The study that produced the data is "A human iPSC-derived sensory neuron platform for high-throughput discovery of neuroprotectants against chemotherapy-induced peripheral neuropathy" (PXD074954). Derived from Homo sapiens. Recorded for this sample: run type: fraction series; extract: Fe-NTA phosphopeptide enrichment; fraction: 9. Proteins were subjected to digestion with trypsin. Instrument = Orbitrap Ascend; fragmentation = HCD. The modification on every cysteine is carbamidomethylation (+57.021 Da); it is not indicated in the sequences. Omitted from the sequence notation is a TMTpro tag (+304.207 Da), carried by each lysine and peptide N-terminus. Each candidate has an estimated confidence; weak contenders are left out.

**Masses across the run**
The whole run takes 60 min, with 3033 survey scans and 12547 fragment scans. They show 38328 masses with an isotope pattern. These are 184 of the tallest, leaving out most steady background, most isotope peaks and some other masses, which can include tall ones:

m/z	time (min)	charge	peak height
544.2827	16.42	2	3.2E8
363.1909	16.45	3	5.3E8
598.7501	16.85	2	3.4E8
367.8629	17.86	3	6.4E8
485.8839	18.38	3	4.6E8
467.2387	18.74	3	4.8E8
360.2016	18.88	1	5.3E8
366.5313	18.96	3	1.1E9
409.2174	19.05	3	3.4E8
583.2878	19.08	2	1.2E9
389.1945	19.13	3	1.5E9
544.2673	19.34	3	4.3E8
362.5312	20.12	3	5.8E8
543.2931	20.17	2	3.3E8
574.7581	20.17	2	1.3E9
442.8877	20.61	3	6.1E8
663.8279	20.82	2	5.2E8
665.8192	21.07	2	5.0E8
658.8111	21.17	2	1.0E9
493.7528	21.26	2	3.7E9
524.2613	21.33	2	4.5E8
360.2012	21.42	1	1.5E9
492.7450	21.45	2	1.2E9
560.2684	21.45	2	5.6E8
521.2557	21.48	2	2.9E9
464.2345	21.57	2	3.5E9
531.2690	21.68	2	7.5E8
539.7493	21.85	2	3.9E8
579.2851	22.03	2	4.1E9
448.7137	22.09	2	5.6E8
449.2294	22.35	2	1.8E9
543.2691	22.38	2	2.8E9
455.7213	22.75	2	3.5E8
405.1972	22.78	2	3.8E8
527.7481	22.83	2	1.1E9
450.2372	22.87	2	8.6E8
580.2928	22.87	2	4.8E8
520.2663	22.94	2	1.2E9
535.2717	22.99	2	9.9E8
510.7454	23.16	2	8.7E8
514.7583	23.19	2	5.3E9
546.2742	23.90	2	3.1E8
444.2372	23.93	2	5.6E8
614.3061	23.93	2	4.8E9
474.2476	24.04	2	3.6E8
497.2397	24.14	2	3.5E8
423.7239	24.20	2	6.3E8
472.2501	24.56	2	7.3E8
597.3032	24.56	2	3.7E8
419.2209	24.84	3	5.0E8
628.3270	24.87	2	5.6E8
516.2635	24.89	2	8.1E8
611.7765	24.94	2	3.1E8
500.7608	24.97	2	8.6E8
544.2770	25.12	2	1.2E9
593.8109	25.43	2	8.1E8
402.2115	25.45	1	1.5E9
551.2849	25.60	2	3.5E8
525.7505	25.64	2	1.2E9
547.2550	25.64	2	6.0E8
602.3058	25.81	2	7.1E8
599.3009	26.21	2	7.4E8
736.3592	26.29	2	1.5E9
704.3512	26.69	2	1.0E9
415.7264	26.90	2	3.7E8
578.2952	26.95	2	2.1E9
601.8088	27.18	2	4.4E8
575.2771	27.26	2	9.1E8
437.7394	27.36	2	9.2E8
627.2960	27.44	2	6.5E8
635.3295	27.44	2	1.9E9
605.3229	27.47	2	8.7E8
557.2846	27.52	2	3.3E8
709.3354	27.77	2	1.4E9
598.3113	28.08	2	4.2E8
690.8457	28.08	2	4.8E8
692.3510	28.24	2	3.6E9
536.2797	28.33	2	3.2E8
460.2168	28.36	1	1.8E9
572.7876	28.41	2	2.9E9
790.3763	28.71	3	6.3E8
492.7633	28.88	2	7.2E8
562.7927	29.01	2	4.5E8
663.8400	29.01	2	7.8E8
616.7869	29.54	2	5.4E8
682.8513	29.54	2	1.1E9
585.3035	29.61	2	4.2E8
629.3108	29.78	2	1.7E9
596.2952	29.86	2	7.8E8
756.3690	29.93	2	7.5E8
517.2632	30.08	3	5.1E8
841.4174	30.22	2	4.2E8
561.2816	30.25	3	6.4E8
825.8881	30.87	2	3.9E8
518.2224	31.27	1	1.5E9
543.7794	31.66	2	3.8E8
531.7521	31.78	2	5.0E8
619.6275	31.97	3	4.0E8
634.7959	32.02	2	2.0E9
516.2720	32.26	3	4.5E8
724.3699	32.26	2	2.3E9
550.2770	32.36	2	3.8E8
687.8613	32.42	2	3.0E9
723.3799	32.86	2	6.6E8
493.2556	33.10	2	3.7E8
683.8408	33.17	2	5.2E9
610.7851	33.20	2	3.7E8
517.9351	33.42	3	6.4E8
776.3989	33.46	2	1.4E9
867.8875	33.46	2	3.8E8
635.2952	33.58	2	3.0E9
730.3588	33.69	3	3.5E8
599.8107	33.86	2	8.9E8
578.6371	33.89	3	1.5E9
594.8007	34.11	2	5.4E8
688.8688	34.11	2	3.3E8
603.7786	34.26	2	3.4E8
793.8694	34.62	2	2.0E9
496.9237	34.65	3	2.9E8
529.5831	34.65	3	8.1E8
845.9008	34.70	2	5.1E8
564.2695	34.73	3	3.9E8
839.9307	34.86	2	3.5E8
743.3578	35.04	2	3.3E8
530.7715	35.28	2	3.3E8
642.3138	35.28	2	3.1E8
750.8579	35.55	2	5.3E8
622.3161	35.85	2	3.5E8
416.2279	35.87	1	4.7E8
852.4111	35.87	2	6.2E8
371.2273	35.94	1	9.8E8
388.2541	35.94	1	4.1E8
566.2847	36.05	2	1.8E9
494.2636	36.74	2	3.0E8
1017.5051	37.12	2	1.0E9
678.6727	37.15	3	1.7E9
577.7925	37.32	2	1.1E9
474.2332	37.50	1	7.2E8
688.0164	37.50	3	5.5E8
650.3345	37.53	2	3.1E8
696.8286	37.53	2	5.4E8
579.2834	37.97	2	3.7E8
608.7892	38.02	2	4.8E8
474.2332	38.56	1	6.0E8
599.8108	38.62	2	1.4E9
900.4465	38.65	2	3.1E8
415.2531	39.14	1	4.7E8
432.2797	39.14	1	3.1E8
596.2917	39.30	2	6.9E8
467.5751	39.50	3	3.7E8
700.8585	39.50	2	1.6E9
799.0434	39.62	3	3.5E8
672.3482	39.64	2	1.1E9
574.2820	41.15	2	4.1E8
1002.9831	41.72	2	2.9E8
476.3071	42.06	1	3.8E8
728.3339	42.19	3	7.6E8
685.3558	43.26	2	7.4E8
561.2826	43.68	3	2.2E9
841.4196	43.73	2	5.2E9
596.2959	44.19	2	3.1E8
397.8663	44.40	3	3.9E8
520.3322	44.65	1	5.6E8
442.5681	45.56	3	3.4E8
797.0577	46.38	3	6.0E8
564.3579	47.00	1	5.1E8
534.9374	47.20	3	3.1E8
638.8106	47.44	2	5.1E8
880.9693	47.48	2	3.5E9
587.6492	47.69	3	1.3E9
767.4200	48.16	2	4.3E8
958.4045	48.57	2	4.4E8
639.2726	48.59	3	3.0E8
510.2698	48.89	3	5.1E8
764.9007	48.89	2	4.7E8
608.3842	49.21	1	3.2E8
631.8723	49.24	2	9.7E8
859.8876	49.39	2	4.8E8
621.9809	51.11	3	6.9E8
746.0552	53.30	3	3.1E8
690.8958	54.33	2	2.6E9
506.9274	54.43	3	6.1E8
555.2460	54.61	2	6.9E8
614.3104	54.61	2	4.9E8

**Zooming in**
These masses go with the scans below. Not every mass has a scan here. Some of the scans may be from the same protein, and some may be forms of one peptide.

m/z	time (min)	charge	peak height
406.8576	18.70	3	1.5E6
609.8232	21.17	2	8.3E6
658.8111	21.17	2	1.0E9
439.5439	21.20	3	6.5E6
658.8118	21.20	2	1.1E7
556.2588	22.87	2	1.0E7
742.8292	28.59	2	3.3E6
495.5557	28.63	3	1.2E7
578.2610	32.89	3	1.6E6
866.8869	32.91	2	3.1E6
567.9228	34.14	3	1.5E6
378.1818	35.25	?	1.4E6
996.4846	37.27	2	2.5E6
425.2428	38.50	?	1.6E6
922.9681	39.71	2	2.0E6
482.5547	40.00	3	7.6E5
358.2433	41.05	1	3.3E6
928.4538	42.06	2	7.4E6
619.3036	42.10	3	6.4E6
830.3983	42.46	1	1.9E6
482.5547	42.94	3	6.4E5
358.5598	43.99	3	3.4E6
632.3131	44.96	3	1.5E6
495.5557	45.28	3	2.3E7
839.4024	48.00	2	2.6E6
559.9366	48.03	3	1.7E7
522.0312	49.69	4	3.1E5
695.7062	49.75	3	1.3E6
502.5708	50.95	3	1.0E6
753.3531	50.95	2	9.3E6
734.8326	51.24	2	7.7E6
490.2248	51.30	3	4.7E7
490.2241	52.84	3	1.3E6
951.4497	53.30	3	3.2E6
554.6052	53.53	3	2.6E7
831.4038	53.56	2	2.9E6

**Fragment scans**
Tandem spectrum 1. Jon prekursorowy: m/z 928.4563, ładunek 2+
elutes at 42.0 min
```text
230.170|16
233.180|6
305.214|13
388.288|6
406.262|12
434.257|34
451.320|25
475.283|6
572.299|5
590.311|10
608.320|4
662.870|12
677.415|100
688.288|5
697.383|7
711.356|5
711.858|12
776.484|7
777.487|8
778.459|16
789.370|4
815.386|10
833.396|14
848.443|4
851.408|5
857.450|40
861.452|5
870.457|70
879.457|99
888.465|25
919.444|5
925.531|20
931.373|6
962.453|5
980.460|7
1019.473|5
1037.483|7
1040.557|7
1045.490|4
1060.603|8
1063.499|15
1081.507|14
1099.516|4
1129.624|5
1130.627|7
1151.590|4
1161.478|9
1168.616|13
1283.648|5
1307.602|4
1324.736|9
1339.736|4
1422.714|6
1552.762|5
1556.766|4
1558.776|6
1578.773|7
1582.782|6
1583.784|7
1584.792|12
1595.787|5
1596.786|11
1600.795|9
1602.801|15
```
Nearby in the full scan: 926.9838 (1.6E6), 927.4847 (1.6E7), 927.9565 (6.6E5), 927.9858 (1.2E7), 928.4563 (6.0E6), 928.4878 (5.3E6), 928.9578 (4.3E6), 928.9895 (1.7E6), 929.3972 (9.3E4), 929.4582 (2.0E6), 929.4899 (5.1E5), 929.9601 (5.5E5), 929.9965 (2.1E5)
Peptide: TS(+79.97)DQDFTPEK
Assignment confidence: 98%
Protein: Hepatoma-derived growth factor-related protein 2 (HDGFL2, Q7Z4V5)
Annotated peaks: 305.214 -> cleaved tag; 406.262 -> b1; 451.320 -> y1; 475.283 -> b2-H3PO4; 590.311 -> b3-H3PO4; 677.415 -> y3; 688.288 -> b3; 778.459 -> y4; 833.396 -> b5-H3PO4; 879.457 -> parent-H3PO4^2; 919.444 -> parent-H2O^2; 925.531 -> y5; 931.373 -> b5; 980.460 -> b6-H3PO4; 1040.557 -> y6; 1081.507 -> b7-H3PO4; 1151.590 -> y7-NH3; 1161.478 -> b7-H2O; 1168.616 -> y7; 1283.648 -> y8; 1307.602 -> b9-H3PO4

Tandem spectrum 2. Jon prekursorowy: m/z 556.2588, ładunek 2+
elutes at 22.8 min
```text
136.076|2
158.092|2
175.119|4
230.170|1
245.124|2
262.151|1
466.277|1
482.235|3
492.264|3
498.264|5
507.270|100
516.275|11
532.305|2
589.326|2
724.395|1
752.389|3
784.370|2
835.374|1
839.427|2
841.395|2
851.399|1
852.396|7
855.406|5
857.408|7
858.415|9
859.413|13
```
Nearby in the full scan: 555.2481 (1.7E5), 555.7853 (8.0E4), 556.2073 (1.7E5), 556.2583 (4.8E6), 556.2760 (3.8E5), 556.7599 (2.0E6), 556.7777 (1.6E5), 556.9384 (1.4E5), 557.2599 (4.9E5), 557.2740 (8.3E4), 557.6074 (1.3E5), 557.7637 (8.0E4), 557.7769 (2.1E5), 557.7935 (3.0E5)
Peptide: TGS(+79.97)GYSR
Assignment confidence: 50%
Close rivals: T(+79.97)GSGYSR (confidence 45%)
Protein: Constitutive coactivator of peroxisome proliferator-activated receptor gamma (FAM120B, Q96EK7)
Annotated peaks, taking the likeliest candidate: 136.076 -> Imm-Y; 158.092 -> y1-NH3; 175.119 -> y1; 245.124 -> y2-NH3; 262.151 -> y2; 482.235 -> y4; 507.270 -> parent-H3PO4^2; 532.305 -> b3-H3PO4; 589.326 -> b4-H3PO4; 752.389 -> b5-H3PO4; 839.427 -> b6-H3PO4

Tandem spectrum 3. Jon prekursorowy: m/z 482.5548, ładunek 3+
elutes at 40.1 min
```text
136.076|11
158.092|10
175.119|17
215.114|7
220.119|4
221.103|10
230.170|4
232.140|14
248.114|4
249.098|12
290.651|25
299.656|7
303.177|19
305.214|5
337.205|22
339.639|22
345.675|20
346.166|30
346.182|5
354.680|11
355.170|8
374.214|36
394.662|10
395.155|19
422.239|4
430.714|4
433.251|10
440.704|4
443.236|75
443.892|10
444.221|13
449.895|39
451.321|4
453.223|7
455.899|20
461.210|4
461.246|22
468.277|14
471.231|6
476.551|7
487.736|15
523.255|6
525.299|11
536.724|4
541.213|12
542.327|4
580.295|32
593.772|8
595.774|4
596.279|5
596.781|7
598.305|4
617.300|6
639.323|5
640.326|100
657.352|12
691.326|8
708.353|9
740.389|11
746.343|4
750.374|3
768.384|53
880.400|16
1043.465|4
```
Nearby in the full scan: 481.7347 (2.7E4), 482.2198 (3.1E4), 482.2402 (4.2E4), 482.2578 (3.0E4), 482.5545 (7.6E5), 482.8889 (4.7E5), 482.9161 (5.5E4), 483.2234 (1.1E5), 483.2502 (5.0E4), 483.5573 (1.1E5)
Peptide: YGDQHS(+79.97)AAGR
Assignment confidence: 99%
Protein: Protein furry homolog-like (FRYL, O94915)
Annotated peaks: 136.076 -> Imm-Y; 158.092 -> y1-NH3; 175.119 -> y1; 215.114 -> y2-NH3; 232.140 -> y2; 290.651 -> y6-H3PO4^2; 303.177 -> y3; 305.214 -> cleaved tag; 339.639 -> y6^2; 354.680 -> y7-H3PO4^2; 374.214 -> y4; 394.662 -> y7-H2O^2; 395.155 -> y7-NH3^2; 440.704 -> y9-H3PO4^2; 443.236 -> y5-H3PO4; 444.221 -> b5-H2O^2; 449.895 -> parent-H3PO4^3; 453.223 -> b5^2; 468.277 -> b1; 476.551 -> parent-H2O^3; 487.736 -> b6-H3PO4^2; 523.255 -> b7-H3PO4^2; 525.299 -> b2; 536.724 -> b6^2; 541.213 -> y5; 580.295 -> y6-H3PO4; 640.326 -> b3; 708.353 -> y7-H3PO4; 740.389 -> a4; 750.374 -> b4-H2O; 768.384 -> b4; 880.400 -> y9-H3PO4

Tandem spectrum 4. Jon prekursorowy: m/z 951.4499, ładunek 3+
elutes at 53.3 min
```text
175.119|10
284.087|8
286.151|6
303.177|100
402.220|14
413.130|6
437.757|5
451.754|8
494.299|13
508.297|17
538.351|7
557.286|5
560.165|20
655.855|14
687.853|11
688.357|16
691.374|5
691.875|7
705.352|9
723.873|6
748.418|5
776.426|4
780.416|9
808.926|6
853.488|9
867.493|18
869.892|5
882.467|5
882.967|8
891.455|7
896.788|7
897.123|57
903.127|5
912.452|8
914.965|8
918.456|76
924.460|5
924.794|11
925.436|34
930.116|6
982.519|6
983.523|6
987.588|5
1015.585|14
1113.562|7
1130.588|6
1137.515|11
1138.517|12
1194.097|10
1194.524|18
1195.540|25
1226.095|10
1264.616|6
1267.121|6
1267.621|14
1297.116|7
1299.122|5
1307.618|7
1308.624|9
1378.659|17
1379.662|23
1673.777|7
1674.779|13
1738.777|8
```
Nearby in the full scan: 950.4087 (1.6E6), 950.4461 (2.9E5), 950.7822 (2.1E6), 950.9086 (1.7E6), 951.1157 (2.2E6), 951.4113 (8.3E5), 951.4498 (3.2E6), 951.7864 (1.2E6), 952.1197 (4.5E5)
Peptide: unknown

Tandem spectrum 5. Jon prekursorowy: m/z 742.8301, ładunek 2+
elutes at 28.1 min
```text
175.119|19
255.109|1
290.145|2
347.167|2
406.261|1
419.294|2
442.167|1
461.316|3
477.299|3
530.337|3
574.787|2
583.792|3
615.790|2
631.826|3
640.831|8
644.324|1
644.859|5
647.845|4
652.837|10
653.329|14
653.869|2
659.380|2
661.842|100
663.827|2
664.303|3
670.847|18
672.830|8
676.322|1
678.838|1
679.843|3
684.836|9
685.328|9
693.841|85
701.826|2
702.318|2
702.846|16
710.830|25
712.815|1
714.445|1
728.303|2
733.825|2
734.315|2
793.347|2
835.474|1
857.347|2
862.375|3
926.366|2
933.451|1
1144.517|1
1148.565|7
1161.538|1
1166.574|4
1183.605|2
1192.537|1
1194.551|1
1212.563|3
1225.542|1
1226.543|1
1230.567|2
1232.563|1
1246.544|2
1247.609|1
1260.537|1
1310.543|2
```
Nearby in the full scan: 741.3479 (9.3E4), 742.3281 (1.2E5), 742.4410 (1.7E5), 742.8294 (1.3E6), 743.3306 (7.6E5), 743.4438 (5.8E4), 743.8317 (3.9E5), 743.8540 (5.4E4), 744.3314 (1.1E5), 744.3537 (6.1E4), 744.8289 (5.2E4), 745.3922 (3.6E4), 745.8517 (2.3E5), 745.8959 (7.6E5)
Peptide: RS(+79.97)EGFSM(+15.99)DR
Assignment confidence: 99%
Protein: Hepatoma-derived growth factor-related protein 2 (HDGFL2, Q7Z4V5)
Annotated peaks: 175.119 -> y1; 290.145 -> y2; 461.316 -> b1; 530.337 -> b2-H3PO4; 659.380 -> b3-H3PO4; 664.303 -> y6-CH4SO; 693.841 -> parent-H3PO4^2; 710.830 -> parent-CH4SO^2; 728.303 -> y6; 733.825 -> parent-H2O^2; 734.315 -> parent-NH3^2; 793.347 -> y7-CH4SO; 857.347 -> y7; 926.366 -> y8-H3PO4; 1212.563 -> b8-H3PO4; 1246.544 -> b8-CH4SO; 1310.543 -> b8

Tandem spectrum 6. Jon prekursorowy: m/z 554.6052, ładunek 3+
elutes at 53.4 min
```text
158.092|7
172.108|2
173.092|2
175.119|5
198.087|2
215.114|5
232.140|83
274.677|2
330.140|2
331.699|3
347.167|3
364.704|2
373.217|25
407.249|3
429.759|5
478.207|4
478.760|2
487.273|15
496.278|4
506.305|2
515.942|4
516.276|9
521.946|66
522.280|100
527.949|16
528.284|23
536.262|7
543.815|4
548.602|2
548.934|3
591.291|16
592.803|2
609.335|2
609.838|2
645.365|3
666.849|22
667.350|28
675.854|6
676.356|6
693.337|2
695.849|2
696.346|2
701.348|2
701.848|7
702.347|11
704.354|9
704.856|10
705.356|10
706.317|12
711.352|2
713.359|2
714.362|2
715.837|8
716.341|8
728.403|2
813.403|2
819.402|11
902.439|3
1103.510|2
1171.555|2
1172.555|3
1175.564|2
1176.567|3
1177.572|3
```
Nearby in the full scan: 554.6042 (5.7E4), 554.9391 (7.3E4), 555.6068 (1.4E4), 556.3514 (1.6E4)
Peptide: RSNT(+79.97)LDIMDGR
Assignment confidence: 99%
Protein: Protein furry homolog-like (FRYL, O94915)
Annotated peaks: 158.092 -> y1-NH3; 175.119 -> y1; 215.114 -> y2-NH3; 232.140 -> y2; 274.677 -> b2^2; 330.140 -> y3-NH3; 331.699 -> b3^2; 347.167 -> y3; 373.217 -> b4-H3PO4^2; 429.759 -> b5-H3PO4^2; 478.207 -> y4; 487.273 -> b6-H3PO4^2; 521.946 -> parent-H3PO4^3; 522.280 -> parent-H3PO4^3+i; 536.262 -> b6^2; 543.815 -> b7-H3PO4^2; 548.602 -> parent-H2O^3; 548.934 -> parent-NH3^3; 591.291 -> y5; 592.803 -> b7^2; 609.335 -> b8-H3PO4^2; 609.838 -> b8-H3PO4^2+i; 645.365 -> b3-NH3; 666.849 -> b9-H3PO4^2; 667.350 -> b9-H3PO4^2+i; 706.317 -> y6; 715.837 -> b9^2; 716.341 -> b9^2+i; 819.402 -> y7; 902.439 -> y8-H3PO4; 1103.510 -> y10-H3PO4

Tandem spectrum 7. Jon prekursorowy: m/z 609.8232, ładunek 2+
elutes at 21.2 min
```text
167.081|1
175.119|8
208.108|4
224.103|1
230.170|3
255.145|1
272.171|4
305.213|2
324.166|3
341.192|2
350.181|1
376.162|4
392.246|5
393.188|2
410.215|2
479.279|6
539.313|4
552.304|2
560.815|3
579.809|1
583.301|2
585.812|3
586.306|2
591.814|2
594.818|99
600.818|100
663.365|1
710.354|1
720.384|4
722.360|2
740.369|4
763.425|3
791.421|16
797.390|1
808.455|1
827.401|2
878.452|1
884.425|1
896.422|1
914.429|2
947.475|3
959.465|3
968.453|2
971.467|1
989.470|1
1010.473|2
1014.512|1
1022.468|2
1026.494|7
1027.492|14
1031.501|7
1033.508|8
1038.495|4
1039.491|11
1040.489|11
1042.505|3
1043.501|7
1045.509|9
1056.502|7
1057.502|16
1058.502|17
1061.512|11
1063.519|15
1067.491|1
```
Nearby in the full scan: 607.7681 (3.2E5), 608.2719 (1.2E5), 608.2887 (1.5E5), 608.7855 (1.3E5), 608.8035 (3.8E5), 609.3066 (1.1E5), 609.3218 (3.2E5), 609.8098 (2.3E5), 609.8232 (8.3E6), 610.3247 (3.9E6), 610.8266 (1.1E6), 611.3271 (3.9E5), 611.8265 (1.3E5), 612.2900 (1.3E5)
Peptide: SSPSGASS(-18.01)PR
Assignment confidence: 90%
Protein: E3 ubiquitin-protein ligase MYCBP2 (MYCBP2, O75592)
Annotated peaks: 175.119 -> y1; 255.145 -> y2-NH3; 272.171 -> y2; 305.213 -> cleaved tag; 324.166 -> y3-NH3; 341.192 -> y3; 392.246 -> b1; 410.215 -> y4-H2O; 479.279 -> b2; 600.818 -> parent-H2O^2; 663.365 -> b4; 720.384 -> b5; 722.360 -> y8-H2O; 740.369 -> y8; 763.425 -> a6; 791.421 -> b6; 827.401 -> y9; 878.452 -> b7; 947.475 -> b8

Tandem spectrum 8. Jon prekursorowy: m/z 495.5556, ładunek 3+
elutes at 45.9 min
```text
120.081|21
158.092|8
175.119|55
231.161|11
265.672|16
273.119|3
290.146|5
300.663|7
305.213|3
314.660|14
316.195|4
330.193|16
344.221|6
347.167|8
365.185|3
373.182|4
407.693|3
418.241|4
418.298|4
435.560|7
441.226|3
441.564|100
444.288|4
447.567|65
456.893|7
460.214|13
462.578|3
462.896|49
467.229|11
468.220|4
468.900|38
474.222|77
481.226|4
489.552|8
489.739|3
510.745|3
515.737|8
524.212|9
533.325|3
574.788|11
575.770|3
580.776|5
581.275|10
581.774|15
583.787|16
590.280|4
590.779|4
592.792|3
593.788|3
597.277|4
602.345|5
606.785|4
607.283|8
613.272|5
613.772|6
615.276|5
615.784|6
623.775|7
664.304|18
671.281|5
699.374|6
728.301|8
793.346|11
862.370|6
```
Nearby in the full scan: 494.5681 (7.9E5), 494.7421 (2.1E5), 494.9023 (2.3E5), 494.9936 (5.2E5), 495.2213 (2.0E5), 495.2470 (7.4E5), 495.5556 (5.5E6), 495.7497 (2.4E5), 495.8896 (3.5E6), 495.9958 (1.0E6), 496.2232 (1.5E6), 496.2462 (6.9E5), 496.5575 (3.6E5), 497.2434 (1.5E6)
Same neutral mass as scan 5, at another charge, but 18 min later. The peaks in common include scan 5's y1, y2 and y6.
Peptide: RS(+79.97)EGFSM(+15.99)DR
Assignment confidence: 99%
Protein: Hepatoma-derived growth factor-related protein 2 (HDGFL2, Q7Z4V5)
Annotated peaks: 120.081 -> Imm-F; 158.092 -> y1-NH3; 175.119 -> y1; 231.161 -> b1^2; 265.672 -> b2-H3PO4^2; 273.119 -> y2-NH3; 290.146 -> y2; 305.213 -> cleaved tag; 314.660 -> b2^2; 330.193 -> b3-H3PO4^2; 373.182 -> y3-CH4SO; 407.693 -> b4^2; 460.214 -> y4-CH4SO; 462.896 -> parent-H3PO4^3; 474.222 -> parent-CH4SO^3; 481.226 -> b5^2; 489.552 -> parent-H2O^3; 515.737 -> b6-H2O^2; 524.212 -> y4; 606.785 -> b8-H3PO4^2; 607.283 -> y5-CH4SO; 664.304 -> y6-CH4SO; 671.281 -> y5; 728.301 -> y6; 793.346 -> y7-CH4SO

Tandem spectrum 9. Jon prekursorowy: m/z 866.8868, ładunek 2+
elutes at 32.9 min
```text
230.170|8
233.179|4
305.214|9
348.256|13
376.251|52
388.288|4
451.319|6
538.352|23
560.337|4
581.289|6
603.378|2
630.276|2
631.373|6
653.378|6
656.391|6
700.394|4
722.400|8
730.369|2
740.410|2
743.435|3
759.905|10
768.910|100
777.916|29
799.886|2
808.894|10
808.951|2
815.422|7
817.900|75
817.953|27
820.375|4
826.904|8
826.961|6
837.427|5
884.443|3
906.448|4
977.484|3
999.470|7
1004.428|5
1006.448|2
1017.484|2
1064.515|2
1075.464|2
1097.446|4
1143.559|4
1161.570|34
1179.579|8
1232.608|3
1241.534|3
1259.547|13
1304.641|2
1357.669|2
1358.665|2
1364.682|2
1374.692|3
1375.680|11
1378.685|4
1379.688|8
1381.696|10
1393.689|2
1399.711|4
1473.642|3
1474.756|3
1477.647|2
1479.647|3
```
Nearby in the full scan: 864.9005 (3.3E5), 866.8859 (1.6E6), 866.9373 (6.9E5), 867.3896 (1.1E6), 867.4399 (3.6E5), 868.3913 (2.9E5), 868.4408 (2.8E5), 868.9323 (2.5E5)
Peptide: APSAS(+79.97)DS(+79.97)DSK
Assignment confidence: 99%
Protein: Hepatoma-derived growth factor-related protein 2 (HDGFL2, Q7Z4V5)
Annotated peaks: 305.214 -> cleaved tag; 348.256 -> a1; 376.251 -> b1; 451.319 -> y1; 538.352 -> y2; 560.337 -> b3; 603.378 -> a4; 630.276 -> y9-H3PO4^2; 631.373 -> b4; 653.378 -> y3; 700.394 -> b5-H3PO4; 722.400 -> y4-H3PO4; 815.422 -> b6-H3PO4; 817.900 -> parent-H3PO4^2; 820.375 -> y4; 837.427 -> y5-H3PO4; 1004.428 -> y6-H3PO4; 1075.464 -> y7-H3PO4; 1097.446 -> b8-H3PO4; 1259.547 -> y9-H3PO4

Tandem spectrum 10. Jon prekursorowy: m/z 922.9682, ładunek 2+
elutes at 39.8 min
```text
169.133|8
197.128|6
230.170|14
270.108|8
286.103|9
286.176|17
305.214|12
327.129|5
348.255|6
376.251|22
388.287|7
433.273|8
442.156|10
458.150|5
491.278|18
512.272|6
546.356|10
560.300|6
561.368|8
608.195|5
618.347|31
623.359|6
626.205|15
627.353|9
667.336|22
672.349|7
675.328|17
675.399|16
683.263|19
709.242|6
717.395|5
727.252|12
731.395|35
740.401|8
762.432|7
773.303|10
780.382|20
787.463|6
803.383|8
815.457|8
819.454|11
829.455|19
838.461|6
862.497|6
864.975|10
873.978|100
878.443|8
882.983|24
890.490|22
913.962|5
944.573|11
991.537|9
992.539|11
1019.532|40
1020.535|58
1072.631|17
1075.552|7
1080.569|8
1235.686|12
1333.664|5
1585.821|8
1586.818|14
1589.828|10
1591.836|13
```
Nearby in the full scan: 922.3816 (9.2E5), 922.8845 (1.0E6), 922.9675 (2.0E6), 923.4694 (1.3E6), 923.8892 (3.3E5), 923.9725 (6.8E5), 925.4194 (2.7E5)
Peptide: ADS(+79.97)DGAKPEPVA
Assignment confidence: 99%
Protein: Hepatoma-derived growth factor-related protein 2 (HDGFL2, Q7Z4V5)
Annotated peaks: 169.133 -> int(PV-CO); 197.128 -> int(PV); 286.176 -> y3; 305.214 -> cleaved tag; 348.255 -> a1; 376.251 -> b1; 491.278 -> b2; 512.272 -> y5; 560.300 -> b3-H3PO4; 561.368 -> int(GAK); 618.347 -> b7-H3PO4^2; 667.336 -> b7^2; 675.328 -> b4-H3PO4; 731.395 -> b9-H3PO4^2; 773.303 -> b4; 780.382 -> b9^2; 803.383 -> b6-H3PO4; 829.455 -> b11-H3PO4^2; 873.978 -> parent-H3PO4^2; 878.443 -> b11^2; 913.962 -> parent-H2O^2; 944.573 -> y6; 1072.631 -> y8; 1235.686 -> b7-H3PO4; 1333.664 -> b7

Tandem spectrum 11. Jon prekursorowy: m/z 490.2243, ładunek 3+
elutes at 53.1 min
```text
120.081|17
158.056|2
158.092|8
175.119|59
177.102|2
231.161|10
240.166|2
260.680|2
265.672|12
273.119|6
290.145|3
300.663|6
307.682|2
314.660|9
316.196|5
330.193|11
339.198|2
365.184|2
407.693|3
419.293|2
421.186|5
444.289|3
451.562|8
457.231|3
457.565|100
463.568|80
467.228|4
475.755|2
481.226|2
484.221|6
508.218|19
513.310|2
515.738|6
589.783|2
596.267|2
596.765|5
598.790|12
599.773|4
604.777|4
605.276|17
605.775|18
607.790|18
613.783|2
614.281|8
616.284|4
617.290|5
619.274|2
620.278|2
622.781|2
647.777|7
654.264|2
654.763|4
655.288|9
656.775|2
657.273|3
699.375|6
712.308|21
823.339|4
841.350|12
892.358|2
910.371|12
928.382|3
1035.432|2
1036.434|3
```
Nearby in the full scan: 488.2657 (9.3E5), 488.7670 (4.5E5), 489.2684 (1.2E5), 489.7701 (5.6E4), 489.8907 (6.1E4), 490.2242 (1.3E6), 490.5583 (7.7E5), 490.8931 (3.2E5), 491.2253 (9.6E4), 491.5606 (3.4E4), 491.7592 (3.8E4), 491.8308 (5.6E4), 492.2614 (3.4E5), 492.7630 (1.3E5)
Compared with scan 8, the neutral mass is about 15.99 Da lighter. Recurring here: scan 8's b1^2, b2^2, b4^2, b5^2, y1 and y2. Moved by the same mass: scan 8's y4 to 508.218, y5 to 655.288, y6 to 712.308.
Peptide: RS(+79.97)EGFSMDR
Assignment confidence: 99%
Protein: Hepatoma-derived growth factor-related protein 2 (HDGFL2, Q7Z4V5)
Annotated peaks: 120.081 -> Imm-F; 158.092 -> y1-NH3; 175.119 -> y1; 231.161 -> b1^2; 265.672 -> b2-H3PO4^2; 273.119 -> y2-NH3; 290.145 -> y2; 314.660 -> b2^2; 330.193 -> b3-H3PO4^2; 407.693 -> b4^2; 421.186 -> y3; 457.565 -> parent-H3PO4^3; 475.755 -> b6-H3PO4^2; 481.226 -> b5^2; 484.221 -> parent-H2O^3; 508.218 -> y4; 515.738 -> b6-H2O^2; 598.790 -> b8-H3PO4^2; 647.777 -> b8^2; 655.288 -> y5; 712.308 -> y6; 823.339 -> y7-H2O; 841.350 -> y7; 910.371 -> y8-H3PO4

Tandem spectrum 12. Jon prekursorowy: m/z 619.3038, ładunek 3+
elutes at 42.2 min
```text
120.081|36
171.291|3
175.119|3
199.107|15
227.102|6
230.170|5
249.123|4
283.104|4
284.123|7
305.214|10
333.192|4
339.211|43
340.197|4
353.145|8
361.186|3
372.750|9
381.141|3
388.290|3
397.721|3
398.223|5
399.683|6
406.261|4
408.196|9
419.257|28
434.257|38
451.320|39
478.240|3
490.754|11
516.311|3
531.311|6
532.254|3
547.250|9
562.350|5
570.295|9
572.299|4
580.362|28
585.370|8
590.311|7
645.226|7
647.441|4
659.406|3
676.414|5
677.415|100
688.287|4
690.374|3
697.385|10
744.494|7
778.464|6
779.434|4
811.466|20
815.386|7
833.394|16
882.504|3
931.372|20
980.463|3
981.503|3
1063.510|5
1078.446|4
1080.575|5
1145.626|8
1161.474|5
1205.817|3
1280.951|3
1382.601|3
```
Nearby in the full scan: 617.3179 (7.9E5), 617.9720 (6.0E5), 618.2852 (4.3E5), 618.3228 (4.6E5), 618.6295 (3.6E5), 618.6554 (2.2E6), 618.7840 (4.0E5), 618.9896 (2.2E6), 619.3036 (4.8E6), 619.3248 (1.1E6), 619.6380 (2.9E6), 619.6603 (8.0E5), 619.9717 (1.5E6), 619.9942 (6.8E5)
The same neutral mass as scan 1, at another charge and at about the same time. The peaks in common include scan 1's b1, b3, b5, y1, y3 and y4.
Peptide: TS(+79.97)DQDFTPEK
Assignment confidence: 98%
Protein: Hepatoma-derived growth factor-related protein 2 (HDGFL2, Q7Z4V5)
Annotated peaks: 120.081 -> Imm-F; 199.107 -> int(TP); 227.102 -> int(PE); 249.123 -> int(FT); 305.214 -> cleaved tag; 339.211 -> y3^2; 406.261 -> b1; 451.320 -> y1; 562.350 -> y2-H2O; 580.362 -> y2; 590.311 -> b3-H3PO4; 659.406 -> y3-H2O; 677.415 -> y3; 688.287 -> b3; 778.464 -> y4; 833.394 -> b5-H3PO4; 931.372 -> b5; 980.463 -> b6-H3PO4; 1078.446 -> b6; 1161.474 -> b7-H2O

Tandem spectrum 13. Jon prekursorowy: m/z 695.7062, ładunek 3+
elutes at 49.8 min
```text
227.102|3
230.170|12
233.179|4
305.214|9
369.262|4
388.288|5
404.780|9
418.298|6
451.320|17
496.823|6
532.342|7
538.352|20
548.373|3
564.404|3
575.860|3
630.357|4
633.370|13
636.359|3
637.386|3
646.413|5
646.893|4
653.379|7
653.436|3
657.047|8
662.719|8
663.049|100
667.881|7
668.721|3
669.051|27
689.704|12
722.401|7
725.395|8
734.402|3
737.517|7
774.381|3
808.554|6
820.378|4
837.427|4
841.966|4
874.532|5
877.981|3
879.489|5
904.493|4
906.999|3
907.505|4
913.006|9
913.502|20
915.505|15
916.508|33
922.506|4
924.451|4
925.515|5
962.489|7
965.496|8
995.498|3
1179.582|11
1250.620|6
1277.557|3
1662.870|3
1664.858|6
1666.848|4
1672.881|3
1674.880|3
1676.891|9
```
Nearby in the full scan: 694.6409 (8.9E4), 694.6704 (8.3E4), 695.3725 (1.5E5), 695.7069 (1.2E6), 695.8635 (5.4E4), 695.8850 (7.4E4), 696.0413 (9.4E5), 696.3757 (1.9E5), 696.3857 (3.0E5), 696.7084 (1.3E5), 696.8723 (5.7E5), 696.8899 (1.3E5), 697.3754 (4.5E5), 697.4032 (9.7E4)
Compared with scan 9, the neutral mass is about 352.34 Da heavier. Shared peaks include scan 9's y1, y2, y3 and y4.
Peptide: KAPSASDS(+79.97)DSK
Assignment confidence: 99%
Protein: Hepatoma-derived growth factor-related protein 2 (HDGFL2, Q7Z4V5)
Annotated peaks: 305.214 -> cleaved tag; 369.262 -> b1^2; 404.780 -> b2^2; 451.320 -> y1; 496.823 -> b4^2; 532.342 -> b5^2; 538.352 -> y2; 575.860 -> b6^2; 633.370 -> b7^2; 653.379 -> y3; 663.049 -> parent-H3PO4^3; 667.881 -> b8-H3PO4^2; 689.704 -> parent-H2O^3; 722.401 -> y4-H3PO4; 725.395 -> b9-H3PO4^2; 737.517 -> b1; 774.381 -> b9^2; 808.554 -> b2; 820.378 -> y4; 837.427 -> y5-H3PO4; 924.451 -> y6-H3PO4; 995.498 -> y7-H3PO4; 1179.582 -> y9-H3PO4; 1250.620 -> y10-H3PO4; 1277.557 -> y9

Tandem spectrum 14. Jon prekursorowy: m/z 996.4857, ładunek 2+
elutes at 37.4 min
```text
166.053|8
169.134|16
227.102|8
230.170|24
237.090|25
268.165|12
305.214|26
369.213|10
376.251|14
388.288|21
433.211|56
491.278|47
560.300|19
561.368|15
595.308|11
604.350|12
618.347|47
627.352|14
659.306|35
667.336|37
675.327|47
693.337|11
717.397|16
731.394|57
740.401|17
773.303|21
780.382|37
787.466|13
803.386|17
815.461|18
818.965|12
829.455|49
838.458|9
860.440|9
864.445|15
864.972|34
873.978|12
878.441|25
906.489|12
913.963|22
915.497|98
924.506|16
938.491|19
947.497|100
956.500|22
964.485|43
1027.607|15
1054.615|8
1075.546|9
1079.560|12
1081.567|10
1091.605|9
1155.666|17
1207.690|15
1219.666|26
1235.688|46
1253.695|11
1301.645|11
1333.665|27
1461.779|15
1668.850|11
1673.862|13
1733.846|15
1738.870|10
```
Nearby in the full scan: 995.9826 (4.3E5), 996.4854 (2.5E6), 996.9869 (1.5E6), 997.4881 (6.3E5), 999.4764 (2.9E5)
Compared with scan 10, the neutral mass is about 147.03 Da heavier. The peaks in common include scan 10's b1, b2, b4, b7, b7^2, b9^2 and b11^2. Shifted by that mass: that scan's y3 to 433.211 (y4 here), y5 to 659.306 (y6 here), y6 to 1091.605 (y7 here), y8 to 1219.666 (y9 here).
Peptide: ADS(+79.97)DGAKPEPVAM(+15.99)
Assignment confidence: 99%
Protein: Hepatoma-derived growth factor-related protein 2 (HDGFL2, Q7Z4V5)
Annotated peaks: 166.053 -> y1; 227.102 -> int(PE); 237.090 -> y2; 268.165 -> int(PVA); 305.214 -> cleaved tag; 369.213 -> y4-CH4SO; 376.251 -> b1; 433.211 -> y4; 491.278 -> b2; 560.300 -> b3-H3PO4; 561.368 -> int(GAK); 595.308 -> y6-CH4SO; 618.347 -> b7-H3PO4^2; 659.306 -> y6; 667.336 -> b7^2; 675.327 -> b4-H3PO4; 731.394 -> b9-H3PO4^2; 773.303 -> b4; 780.382 -> b9^2; 803.386 -> b6-H3PO4; 829.455 -> b11-H3PO4^2; 864.972 -> b12-H3PO4^2; 878.441 -> b11^2; 913.963 -> b12^2; 947.497 -> parent-H3PO4^2; 964.485 -> parent-CH4SO^2; 1027.607 -> y7-CH4SO; 1091.605 -> y7; 1155.666 -> y9-CH4SO; 1219.666 -> y9; 1235.688 -> b7-H3PO4; 1333.665 -> b7; 1461.779 -> b9-H3PO4

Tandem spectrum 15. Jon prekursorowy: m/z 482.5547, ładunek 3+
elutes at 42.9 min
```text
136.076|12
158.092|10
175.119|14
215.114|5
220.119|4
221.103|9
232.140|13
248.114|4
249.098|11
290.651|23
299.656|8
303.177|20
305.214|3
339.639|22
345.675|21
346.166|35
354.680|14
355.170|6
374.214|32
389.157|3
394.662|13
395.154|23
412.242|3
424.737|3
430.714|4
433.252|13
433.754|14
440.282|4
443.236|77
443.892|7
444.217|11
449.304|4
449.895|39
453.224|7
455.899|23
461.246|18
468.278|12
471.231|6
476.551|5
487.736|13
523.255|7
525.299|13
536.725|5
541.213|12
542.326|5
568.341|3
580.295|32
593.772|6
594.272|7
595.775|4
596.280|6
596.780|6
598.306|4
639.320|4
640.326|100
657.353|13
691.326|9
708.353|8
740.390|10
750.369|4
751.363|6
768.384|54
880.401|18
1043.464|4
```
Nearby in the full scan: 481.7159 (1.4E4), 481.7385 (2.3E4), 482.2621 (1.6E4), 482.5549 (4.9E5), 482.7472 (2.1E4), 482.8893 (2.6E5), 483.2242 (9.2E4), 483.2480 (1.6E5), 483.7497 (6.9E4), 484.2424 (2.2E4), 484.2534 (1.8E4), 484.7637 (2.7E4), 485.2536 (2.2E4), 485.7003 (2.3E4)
The same precursor as scan 3, but 3 min later. Shared peaks include scan 3's b5^2, b6^2, y1, y2, y3, y4, y5 and y6^2.
Peptide: YGDQHS(+79.97)AAGR
Assignment confidence: 99%
Protein: Protein furry homolog-like (FRYL, O94915)
Annotated peaks: 136.076 -> Imm-Y; 158.092 -> y1-NH3; 175.119 -> y1; 215.114 -> y2-NH3; 232.140 -> y2; 290.651 -> y6-H3PO4^2; 303.177 -> y3; 305.214 -> cleaved tag; 339.639 -> y6^2; 354.680 -> y7-H3PO4^2; 374.214 -> y4; 394.662 -> y7-H2O^2; 395.154 -> y7-NH3^2; 440.282 -> a1; 443.236 -> y5-H3PO4; 444.217 -> b5-H2O^2; 449.895 -> parent-H3PO4^3; 453.224 -> b5^2; 468.278 -> b1; 476.551 -> parent-H2O^3; 487.736 -> b6-H3PO4^2; 523.255 -> b7-H3PO4^2; 525.299 -> b2; 536.725 -> b6^2; 541.213 -> y5; 580.295 -> y6-H3PO4; 640.326 -> b3; 708.353 -> y7-H3PO4; 740.390 -> a4; 750.369 -> b4-H2O; 751.363 -> b4-NH3; 768.384 -> b4; 880.401 -> y9-H3PO4

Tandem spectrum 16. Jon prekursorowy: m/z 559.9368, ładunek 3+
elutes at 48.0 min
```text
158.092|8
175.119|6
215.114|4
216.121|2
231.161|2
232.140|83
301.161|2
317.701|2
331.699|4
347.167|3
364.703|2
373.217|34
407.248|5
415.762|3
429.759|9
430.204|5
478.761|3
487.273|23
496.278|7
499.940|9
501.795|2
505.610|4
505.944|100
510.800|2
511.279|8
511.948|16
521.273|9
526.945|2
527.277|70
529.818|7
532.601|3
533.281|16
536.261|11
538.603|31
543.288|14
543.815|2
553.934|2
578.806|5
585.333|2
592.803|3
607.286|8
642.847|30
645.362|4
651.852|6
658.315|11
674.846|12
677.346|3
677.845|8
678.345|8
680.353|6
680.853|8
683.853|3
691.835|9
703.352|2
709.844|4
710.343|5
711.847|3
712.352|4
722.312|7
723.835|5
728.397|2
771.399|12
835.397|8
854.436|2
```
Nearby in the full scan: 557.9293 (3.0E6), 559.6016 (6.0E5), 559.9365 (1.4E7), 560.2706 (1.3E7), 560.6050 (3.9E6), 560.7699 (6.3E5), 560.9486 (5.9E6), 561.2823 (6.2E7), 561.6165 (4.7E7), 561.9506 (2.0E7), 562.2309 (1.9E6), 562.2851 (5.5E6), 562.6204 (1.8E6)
Relative to scan 6, the neutral mass is about 15.99 Da heavier. Shared peaks include scan 6's b3^2, b6^2, b7^2, y1, y2 and y3. Shifted by that mass, divided by the ion's charge: scan 6's b9^2 to 723.835, y5 to 607.286, y6 to 722.312, y7 to 835.397.
Peptide: RSNT(+79.97)LDIM(+15.99)DGR
Assignment confidence: 98%
Protein: Protein furry homolog-like (FRYL, O94915)
Annotated peaks: 158.092 -> y1-NH3; 175.119 -> y1; 215.114 -> y2-NH3; 231.161 -> b1^2; 232.140 -> y2; 331.699 -> b3^2; 347.167 -> y3; 373.217 -> b4-H3PO4^2; 429.759 -> b5-H3PO4^2; 430.204 -> y4-CH4SO; 487.273 -> b6-H3PO4^2; 527.277 -> parent-H3PO4^3; 536.261 -> b6^2; 538.603 -> parent-CH4SO^3; 543.288 -> y5-CH4SO; 543.815 -> b7-H3PO4^2; 553.934 -> parent-H2O^3; 592.803 -> b7^2; 607.286 -> y5; 645.362 -> b3-NH3; 658.315 -> y6-CH4SO; 674.846 -> b9-H3PO4^2; 703.352 -> b10-H3PO4^2; 722.312 -> y6; 723.835 -> b9^2; 771.399 -> y7-CH4SO; 835.397 -> y7

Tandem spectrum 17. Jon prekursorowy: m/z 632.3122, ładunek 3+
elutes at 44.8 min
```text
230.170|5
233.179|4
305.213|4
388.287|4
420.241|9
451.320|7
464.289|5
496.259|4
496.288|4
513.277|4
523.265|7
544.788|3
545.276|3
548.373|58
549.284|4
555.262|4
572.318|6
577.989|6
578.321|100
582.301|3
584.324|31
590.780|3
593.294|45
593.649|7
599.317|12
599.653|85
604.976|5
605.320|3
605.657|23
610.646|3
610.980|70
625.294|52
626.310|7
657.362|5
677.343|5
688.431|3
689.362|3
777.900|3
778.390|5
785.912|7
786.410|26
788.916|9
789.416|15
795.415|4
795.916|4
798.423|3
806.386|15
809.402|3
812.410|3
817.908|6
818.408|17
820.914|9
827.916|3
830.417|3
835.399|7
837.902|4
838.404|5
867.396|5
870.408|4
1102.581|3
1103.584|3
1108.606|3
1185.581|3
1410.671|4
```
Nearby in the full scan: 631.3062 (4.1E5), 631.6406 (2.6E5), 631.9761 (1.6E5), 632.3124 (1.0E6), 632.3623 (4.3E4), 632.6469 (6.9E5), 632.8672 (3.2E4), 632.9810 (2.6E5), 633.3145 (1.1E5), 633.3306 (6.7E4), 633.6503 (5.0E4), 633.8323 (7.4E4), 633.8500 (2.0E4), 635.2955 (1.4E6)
Peptide: DEQEM(+15.99)RAS(+79.97)PK
Assignment confidence: 99%
Protein: E3 ubiquitin-protein ligase MYCBP2 (MYCBP2, O75592)
Annotated peaks: 305.213 -> cleaved tag; 420.241 -> b1; 451.320 -> y1; 496.288 -> y6-H3PO4^2; 513.277 -> y6-CH4SO^2; 545.276 -> y6^2; 548.373 -> y2; 549.284 -> b2; 555.262 -> b6^2; 590.780 -> b7^2; 599.653 -> parent-H3PO4^3; 610.980 -> parent-CH4SO^3; 625.294 -> b8-H3PO4^2; 626.310 -> parent-H2O^3; 677.343 -> b3; 688.431 -> y4-H3PO4; 689.362 -> y9-H3PO4^2; 778.390 -> a4; 786.410 -> y4; 806.386 -> b4

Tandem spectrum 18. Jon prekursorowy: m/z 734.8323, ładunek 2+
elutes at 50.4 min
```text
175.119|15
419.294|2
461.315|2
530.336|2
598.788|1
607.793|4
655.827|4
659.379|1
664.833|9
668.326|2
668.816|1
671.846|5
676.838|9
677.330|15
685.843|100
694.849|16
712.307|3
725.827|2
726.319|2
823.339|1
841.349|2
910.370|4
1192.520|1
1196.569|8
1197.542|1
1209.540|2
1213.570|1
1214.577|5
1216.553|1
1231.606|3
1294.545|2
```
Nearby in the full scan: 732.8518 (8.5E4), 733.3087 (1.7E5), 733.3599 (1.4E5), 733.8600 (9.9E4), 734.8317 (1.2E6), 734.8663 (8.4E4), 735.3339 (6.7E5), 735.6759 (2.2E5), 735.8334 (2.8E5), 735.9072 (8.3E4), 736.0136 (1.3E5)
Same neutral mass as scan 11, in a different charge state, but 3 min earlier. The peaks in common include scan 11's y1, y6 and y7.
Peptide: RS(+79.97)EGFSMDR
Assignment confidence: 99%
Protein: Hepatoma-derived growth factor-related protein 2 (HDGFL2, Q7Z4V5)
Annotated peaks: 175.119 -> y1; 461.315 -> b1; 530.336 -> b2-H3PO4; 598.788 -> b8-H3PO4^2; 659.379 -> b3-H3PO4; 685.843 -> parent-H3PO4^2; 712.307 -> y6; 725.827 -> parent-H2O^2; 726.319 -> parent-NH3^2; 823.339 -> y7-H2O; 841.349 -> y7; 910.370 -> y8-H3PO4; 1196.569 -> b8-H3PO4; 1294.545 -> b8

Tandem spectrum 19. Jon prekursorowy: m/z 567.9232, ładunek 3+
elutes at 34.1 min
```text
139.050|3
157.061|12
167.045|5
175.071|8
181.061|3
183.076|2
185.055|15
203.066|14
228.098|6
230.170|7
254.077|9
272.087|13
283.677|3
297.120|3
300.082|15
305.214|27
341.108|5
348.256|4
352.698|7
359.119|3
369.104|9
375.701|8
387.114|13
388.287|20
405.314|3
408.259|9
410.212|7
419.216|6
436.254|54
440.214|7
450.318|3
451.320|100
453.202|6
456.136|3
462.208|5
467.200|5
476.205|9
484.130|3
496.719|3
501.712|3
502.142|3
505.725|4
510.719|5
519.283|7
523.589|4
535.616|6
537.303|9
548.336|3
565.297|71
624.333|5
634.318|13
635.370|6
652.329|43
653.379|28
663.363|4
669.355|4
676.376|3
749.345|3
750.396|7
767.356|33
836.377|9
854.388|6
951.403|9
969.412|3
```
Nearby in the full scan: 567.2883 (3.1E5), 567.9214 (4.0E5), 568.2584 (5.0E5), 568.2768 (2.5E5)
Peptide: MESDSDS(+79.97)DK
Assignment confidence: 70%
Close rivals: MESDS(+79.97)DSDK (confidence 30%)
Protein: Hepatoma-derived growth factor-related protein 2 (HDGFL2, Q7Z4V5)
Annotated peaks, taking the likeliest candidate: 175.071 -> int(SD-CO); 185.055 -> int(SD-H2O); 203.066 -> int(SD); 283.677 -> y2^2; 305.214 -> cleaved tag; 375.701 -> y4-H3PO4^2; 408.259 -> a1; 419.216 -> y5-H3PO4^2; 436.254 -> b1; 451.320 -> y1; 537.303 -> a2; 548.336 -> y2-H2O; 565.297 -> b2; 624.333 -> a3; 634.318 -> b3-H2O; 635.370 -> y3-H3PO4; 652.329 -> b3; 749.345 -> b4-H2O; 750.396 -> y4-H3PO4; 767.356 -> b4; 836.377 -> b5-H2O; 854.388 -> b5; 951.403 -> b6-H2O; 969.412 -> b6

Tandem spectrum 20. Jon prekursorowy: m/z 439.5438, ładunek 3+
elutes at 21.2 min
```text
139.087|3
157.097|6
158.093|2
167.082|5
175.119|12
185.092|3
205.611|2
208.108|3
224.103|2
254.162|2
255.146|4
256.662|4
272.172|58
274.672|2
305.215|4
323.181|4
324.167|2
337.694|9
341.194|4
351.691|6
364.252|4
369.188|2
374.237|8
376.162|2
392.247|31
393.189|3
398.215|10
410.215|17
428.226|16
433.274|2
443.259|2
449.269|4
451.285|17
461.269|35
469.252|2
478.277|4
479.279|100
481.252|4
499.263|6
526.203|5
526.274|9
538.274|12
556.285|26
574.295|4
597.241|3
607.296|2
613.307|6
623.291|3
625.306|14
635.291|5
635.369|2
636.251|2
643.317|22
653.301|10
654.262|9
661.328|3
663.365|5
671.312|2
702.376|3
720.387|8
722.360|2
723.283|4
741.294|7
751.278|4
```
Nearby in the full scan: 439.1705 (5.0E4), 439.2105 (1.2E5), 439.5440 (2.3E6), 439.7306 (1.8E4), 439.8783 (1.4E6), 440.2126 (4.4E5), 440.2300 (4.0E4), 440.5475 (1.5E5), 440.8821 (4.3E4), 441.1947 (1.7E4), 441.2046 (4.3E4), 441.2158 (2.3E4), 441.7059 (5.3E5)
Relative to scan 7, the neutral mass is about 97.98 Da heavier. The peaks in common include that scan's b1, b2, b4, b5, y1 and y2.
Peptide: SSPSGASS(+79.97)PR
Assignment confidence: 98%
Protein: E3 ubiquitin-protein ligase MYCBP2 (MYCBP2, O75592)
Annotated peaks: 157.097 -> int(SP-CO); 158.093 -> y1-NH3; 167.082 -> int(SP-H2O); 175.119 -> y1; 185.092 -> int(SP); 254.162 -> y2-H2O; 255.146 -> y2-NH3; 272.172 -> y2; 305.215 -> cleaved tag; 341.194 -> y3-H3PO4; 364.252 -> a1; 392.247 -> b1; 428.226 -> y4-H3PO4; 451.285 -> a2; 461.269 -> b2-H2O; 479.279 -> b2; 499.263 -> y5-H3PO4; 526.203 -> y4; 556.285 -> y6-H3PO4; 597.241 -> y5; 635.369 -> a4; 636.251 -> y6-H2O; 643.317 -> y7-H3PO4; 654.262 -> y6; 663.365 -> b4; 702.376 -> b5-H2O; 720.387 -> b5; 723.283 -> y7-H2O; 741.294 -> y7

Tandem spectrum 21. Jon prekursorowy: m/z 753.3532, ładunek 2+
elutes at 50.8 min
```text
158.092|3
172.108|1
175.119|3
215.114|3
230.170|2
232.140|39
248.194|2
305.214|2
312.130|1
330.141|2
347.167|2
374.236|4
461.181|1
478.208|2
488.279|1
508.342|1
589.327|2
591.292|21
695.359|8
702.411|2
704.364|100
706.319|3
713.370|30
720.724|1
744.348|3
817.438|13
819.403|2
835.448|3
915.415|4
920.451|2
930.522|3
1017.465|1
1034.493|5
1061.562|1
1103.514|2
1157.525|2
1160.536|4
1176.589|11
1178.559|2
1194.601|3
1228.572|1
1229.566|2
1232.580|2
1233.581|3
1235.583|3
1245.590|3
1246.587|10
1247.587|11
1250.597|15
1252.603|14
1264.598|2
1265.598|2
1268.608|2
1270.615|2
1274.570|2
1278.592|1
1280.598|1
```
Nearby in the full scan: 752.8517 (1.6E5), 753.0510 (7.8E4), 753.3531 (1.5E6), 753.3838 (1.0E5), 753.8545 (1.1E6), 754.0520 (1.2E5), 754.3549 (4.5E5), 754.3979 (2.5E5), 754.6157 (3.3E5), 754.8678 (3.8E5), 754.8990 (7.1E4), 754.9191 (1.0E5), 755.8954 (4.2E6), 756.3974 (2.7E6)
Relative to scan 6, this peptide measures about 156.10 Da lighter. Recurring here: that scan's y1, y2, y3, y4, y5, y6 and y7.
Peptide: S(+79.97)NTLDIMDGR
Assignment confidence: 99%
Protein: Protein furry homolog-like (FRYL, O94915)
Annotated peaks: 158.092 -> y1-NH3; 175.119 -> y1; 215.114 -> y2-NH3; 232.140 -> y2; 305.214 -> cleaved tag; 330.141 -> y3-NH3; 347.167 -> y3; 461.181 -> y4-NH3; 478.208 -> y4; 488.279 -> b2-H3PO4; 589.327 -> b3-H3PO4; 591.292 -> y5; 702.411 -> b4-H3PO4; 704.364 -> parent-H3PO4^2; 706.319 -> y6; 744.348 -> parent-H2O^2; 817.438 -> b5-H3PO4; 819.403 -> y7; 915.415 -> b5; 920.451 -> y8; 930.522 -> b6-H3PO4; 1017.465 -> y9-NH3; 1034.493 -> y9; 1061.562 -> b7-H3PO4; 1176.589 -> b8-H3PO4; 1274.570 -> b8

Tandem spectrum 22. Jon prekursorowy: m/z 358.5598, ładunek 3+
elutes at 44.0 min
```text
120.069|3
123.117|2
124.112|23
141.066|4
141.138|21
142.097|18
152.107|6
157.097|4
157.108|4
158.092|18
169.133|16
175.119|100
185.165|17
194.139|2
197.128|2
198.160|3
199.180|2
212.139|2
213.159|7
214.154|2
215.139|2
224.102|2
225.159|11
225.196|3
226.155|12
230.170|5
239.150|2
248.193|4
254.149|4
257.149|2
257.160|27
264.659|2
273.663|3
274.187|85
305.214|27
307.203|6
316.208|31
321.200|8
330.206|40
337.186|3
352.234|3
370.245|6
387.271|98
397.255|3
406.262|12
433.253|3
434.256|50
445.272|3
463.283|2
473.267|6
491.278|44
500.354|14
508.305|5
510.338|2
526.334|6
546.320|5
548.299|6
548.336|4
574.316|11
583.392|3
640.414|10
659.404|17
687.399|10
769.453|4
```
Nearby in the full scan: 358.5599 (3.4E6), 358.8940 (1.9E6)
Peptide: unknown

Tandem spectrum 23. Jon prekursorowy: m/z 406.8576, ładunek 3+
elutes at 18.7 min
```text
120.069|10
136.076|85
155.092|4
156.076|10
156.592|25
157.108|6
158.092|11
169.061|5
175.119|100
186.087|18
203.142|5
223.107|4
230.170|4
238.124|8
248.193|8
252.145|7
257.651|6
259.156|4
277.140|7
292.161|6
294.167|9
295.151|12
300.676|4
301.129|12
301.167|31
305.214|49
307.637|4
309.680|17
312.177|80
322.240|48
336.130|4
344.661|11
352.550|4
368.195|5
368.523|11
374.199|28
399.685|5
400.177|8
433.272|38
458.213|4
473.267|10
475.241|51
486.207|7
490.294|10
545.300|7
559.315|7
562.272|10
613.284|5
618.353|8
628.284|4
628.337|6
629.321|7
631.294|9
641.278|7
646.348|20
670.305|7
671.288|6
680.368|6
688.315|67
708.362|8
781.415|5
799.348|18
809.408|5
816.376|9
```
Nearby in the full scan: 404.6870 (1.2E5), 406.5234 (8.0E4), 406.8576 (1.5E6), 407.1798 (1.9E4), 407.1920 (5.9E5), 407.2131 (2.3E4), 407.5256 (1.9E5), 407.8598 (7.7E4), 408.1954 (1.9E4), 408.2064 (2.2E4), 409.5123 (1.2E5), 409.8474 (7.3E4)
Peptide: QGS(+79.97)SYHR
Assignment confidence: 95%
Protein: Constitutive coactivator of peroxisome proliferator-activated receptor gamma (FAM120B, Q96EK7)
Annotated peaks: 136.076 -> Imm-Y; 156.592 -> y2^2; 157.108 -> y1-H2O; 158.092 -> y1-NH3; 175.119 -> y1; 238.124 -> y3^2; 294.167 -> y2-H2O; 295.151 -> y2-NH3; 301.129 -> int(YH); 305.214 -> cleaved tag; 312.177 -> y2; 344.661 -> y6-H3PO4^2; 374.199 -> parent-H3PO4^3; 433.272 -> b1; 458.213 -> y3-NH3; 473.267 -> b2-NH3; 475.241 -> y3; 490.294 -> b2; 559.315 -> b3-H3PO4; 562.272 -> y4; 631.294 -> y5-H3PO4; 646.348 -> b4-H3PO4; 688.315 -> y6-H3PO4; 809.408 -> b5-H3PO4

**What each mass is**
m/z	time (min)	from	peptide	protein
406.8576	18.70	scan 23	QGS(+79.97)SYHR	FAM120B
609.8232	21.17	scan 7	SSPSGASS(-18.01)PR	MYCBP2
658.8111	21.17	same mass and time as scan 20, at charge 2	SSPSGASS(+79.97)PR	MYCBP2
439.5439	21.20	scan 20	SSPSGASS(+79.97)PR	MYCBP2
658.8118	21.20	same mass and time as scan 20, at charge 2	SSPSGASS(+79.97)PR	MYCBP2
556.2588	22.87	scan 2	TGS(+79.97)GYSR (site uncertain)	FAM120B
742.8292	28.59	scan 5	RS(+79.97)EGFSM(+15.99)DR	HDGFL2
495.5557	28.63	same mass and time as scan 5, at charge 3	RS(+79.97)EGFSM(+15.99)DR	HDGFL2
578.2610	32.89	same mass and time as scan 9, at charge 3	APSAS(+79.97)DS(+79.97)DSK	HDGFL2
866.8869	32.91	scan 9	APSAS(+79.97)DS(+79.97)DSK	HDGFL2
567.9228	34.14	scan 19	MESDSDS(+79.97)DK (site uncertain)	HDGFL2
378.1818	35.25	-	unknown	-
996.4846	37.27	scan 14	ADS(+79.97)DGAKPEPVAM(+15.99)	HDGFL2
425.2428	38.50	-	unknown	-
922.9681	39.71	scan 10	ADS(+79.97)DGAKPEPVA	HDGFL2
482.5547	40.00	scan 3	YGDQHS(+79.97)AAGR	FRYL
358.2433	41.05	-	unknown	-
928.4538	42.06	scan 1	TS(+79.97)DQDFTPEK	HDGFL2
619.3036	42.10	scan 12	TS(+79.97)DQDFTPEK	HDGFL2
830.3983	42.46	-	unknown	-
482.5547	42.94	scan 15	YGDQHS(+79.97)AAGR	FRYL
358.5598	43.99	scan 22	unknown	-
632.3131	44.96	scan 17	DEQEM(+15.99)RAS(+79.97)PK	MYCBP2
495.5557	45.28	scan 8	RS(+79.97)EGFSM(+15.99)DR	HDGFL2
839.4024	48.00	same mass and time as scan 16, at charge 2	RSNT(+79.97)LDIM(+15.99)DGR	FRYL
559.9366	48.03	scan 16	RSNT(+79.97)LDIM(+15.99)DGR	FRYL
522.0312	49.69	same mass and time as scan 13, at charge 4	KAPSASDS(+79.97)DSK	HDGFL2
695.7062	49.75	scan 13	KAPSASDS(+79.97)DSK	HDGFL2
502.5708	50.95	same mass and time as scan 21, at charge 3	S(+79.97)NTLDIMDGR	FRYL
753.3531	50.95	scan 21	S(+79.97)NTLDIMDGR	FRYL
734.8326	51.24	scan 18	RS(+79.97)EGFSMDR	HDGFL2
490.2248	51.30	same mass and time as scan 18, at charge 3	RS(+79.97)EGFSMDR	HDGFL2
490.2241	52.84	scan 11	RS(+79.97)EGFSMDR	HDGFL2
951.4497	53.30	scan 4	unknown	-
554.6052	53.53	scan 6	RSNT(+79.97)LDIMDGR	FRYL
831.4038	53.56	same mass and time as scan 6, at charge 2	RSNT(+79.97)LDIMDGR	FRYL

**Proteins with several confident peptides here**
- Scans 1, 5, 8, 9, 10, 11, 12, 13, 14, 18 and 19: 7 peptides of Hepatoma-derived growth factor-related protein 2 (HDGFL2, Q7Z4V5). These scans cover residues 140-148, 199-208, 227-250 and 453-461 of its 671 residues.
- Scans 2 and 23: 2 peptides of Constitutive coactivator of peroxisome proliferator-activated receptor gamma (FAM120B, Q96EK7). These scans cover residues 872-885 of its 910 residues.
- Scans 3, 6, 15, 16 and 21: 3 peptides of Protein furry homolog-like (FRYL, O94915). These scans cover residues 1956-1966 and 2309-2318 of its 3013 residues.
- Scans 7, 17 and 20: 2 peptides of E3 ubiquitin-protein ligase MYCBP2 (MYCBP2, O75592). These scans cover residues 2832-2841 and 2978-2987 of its 4678 residues.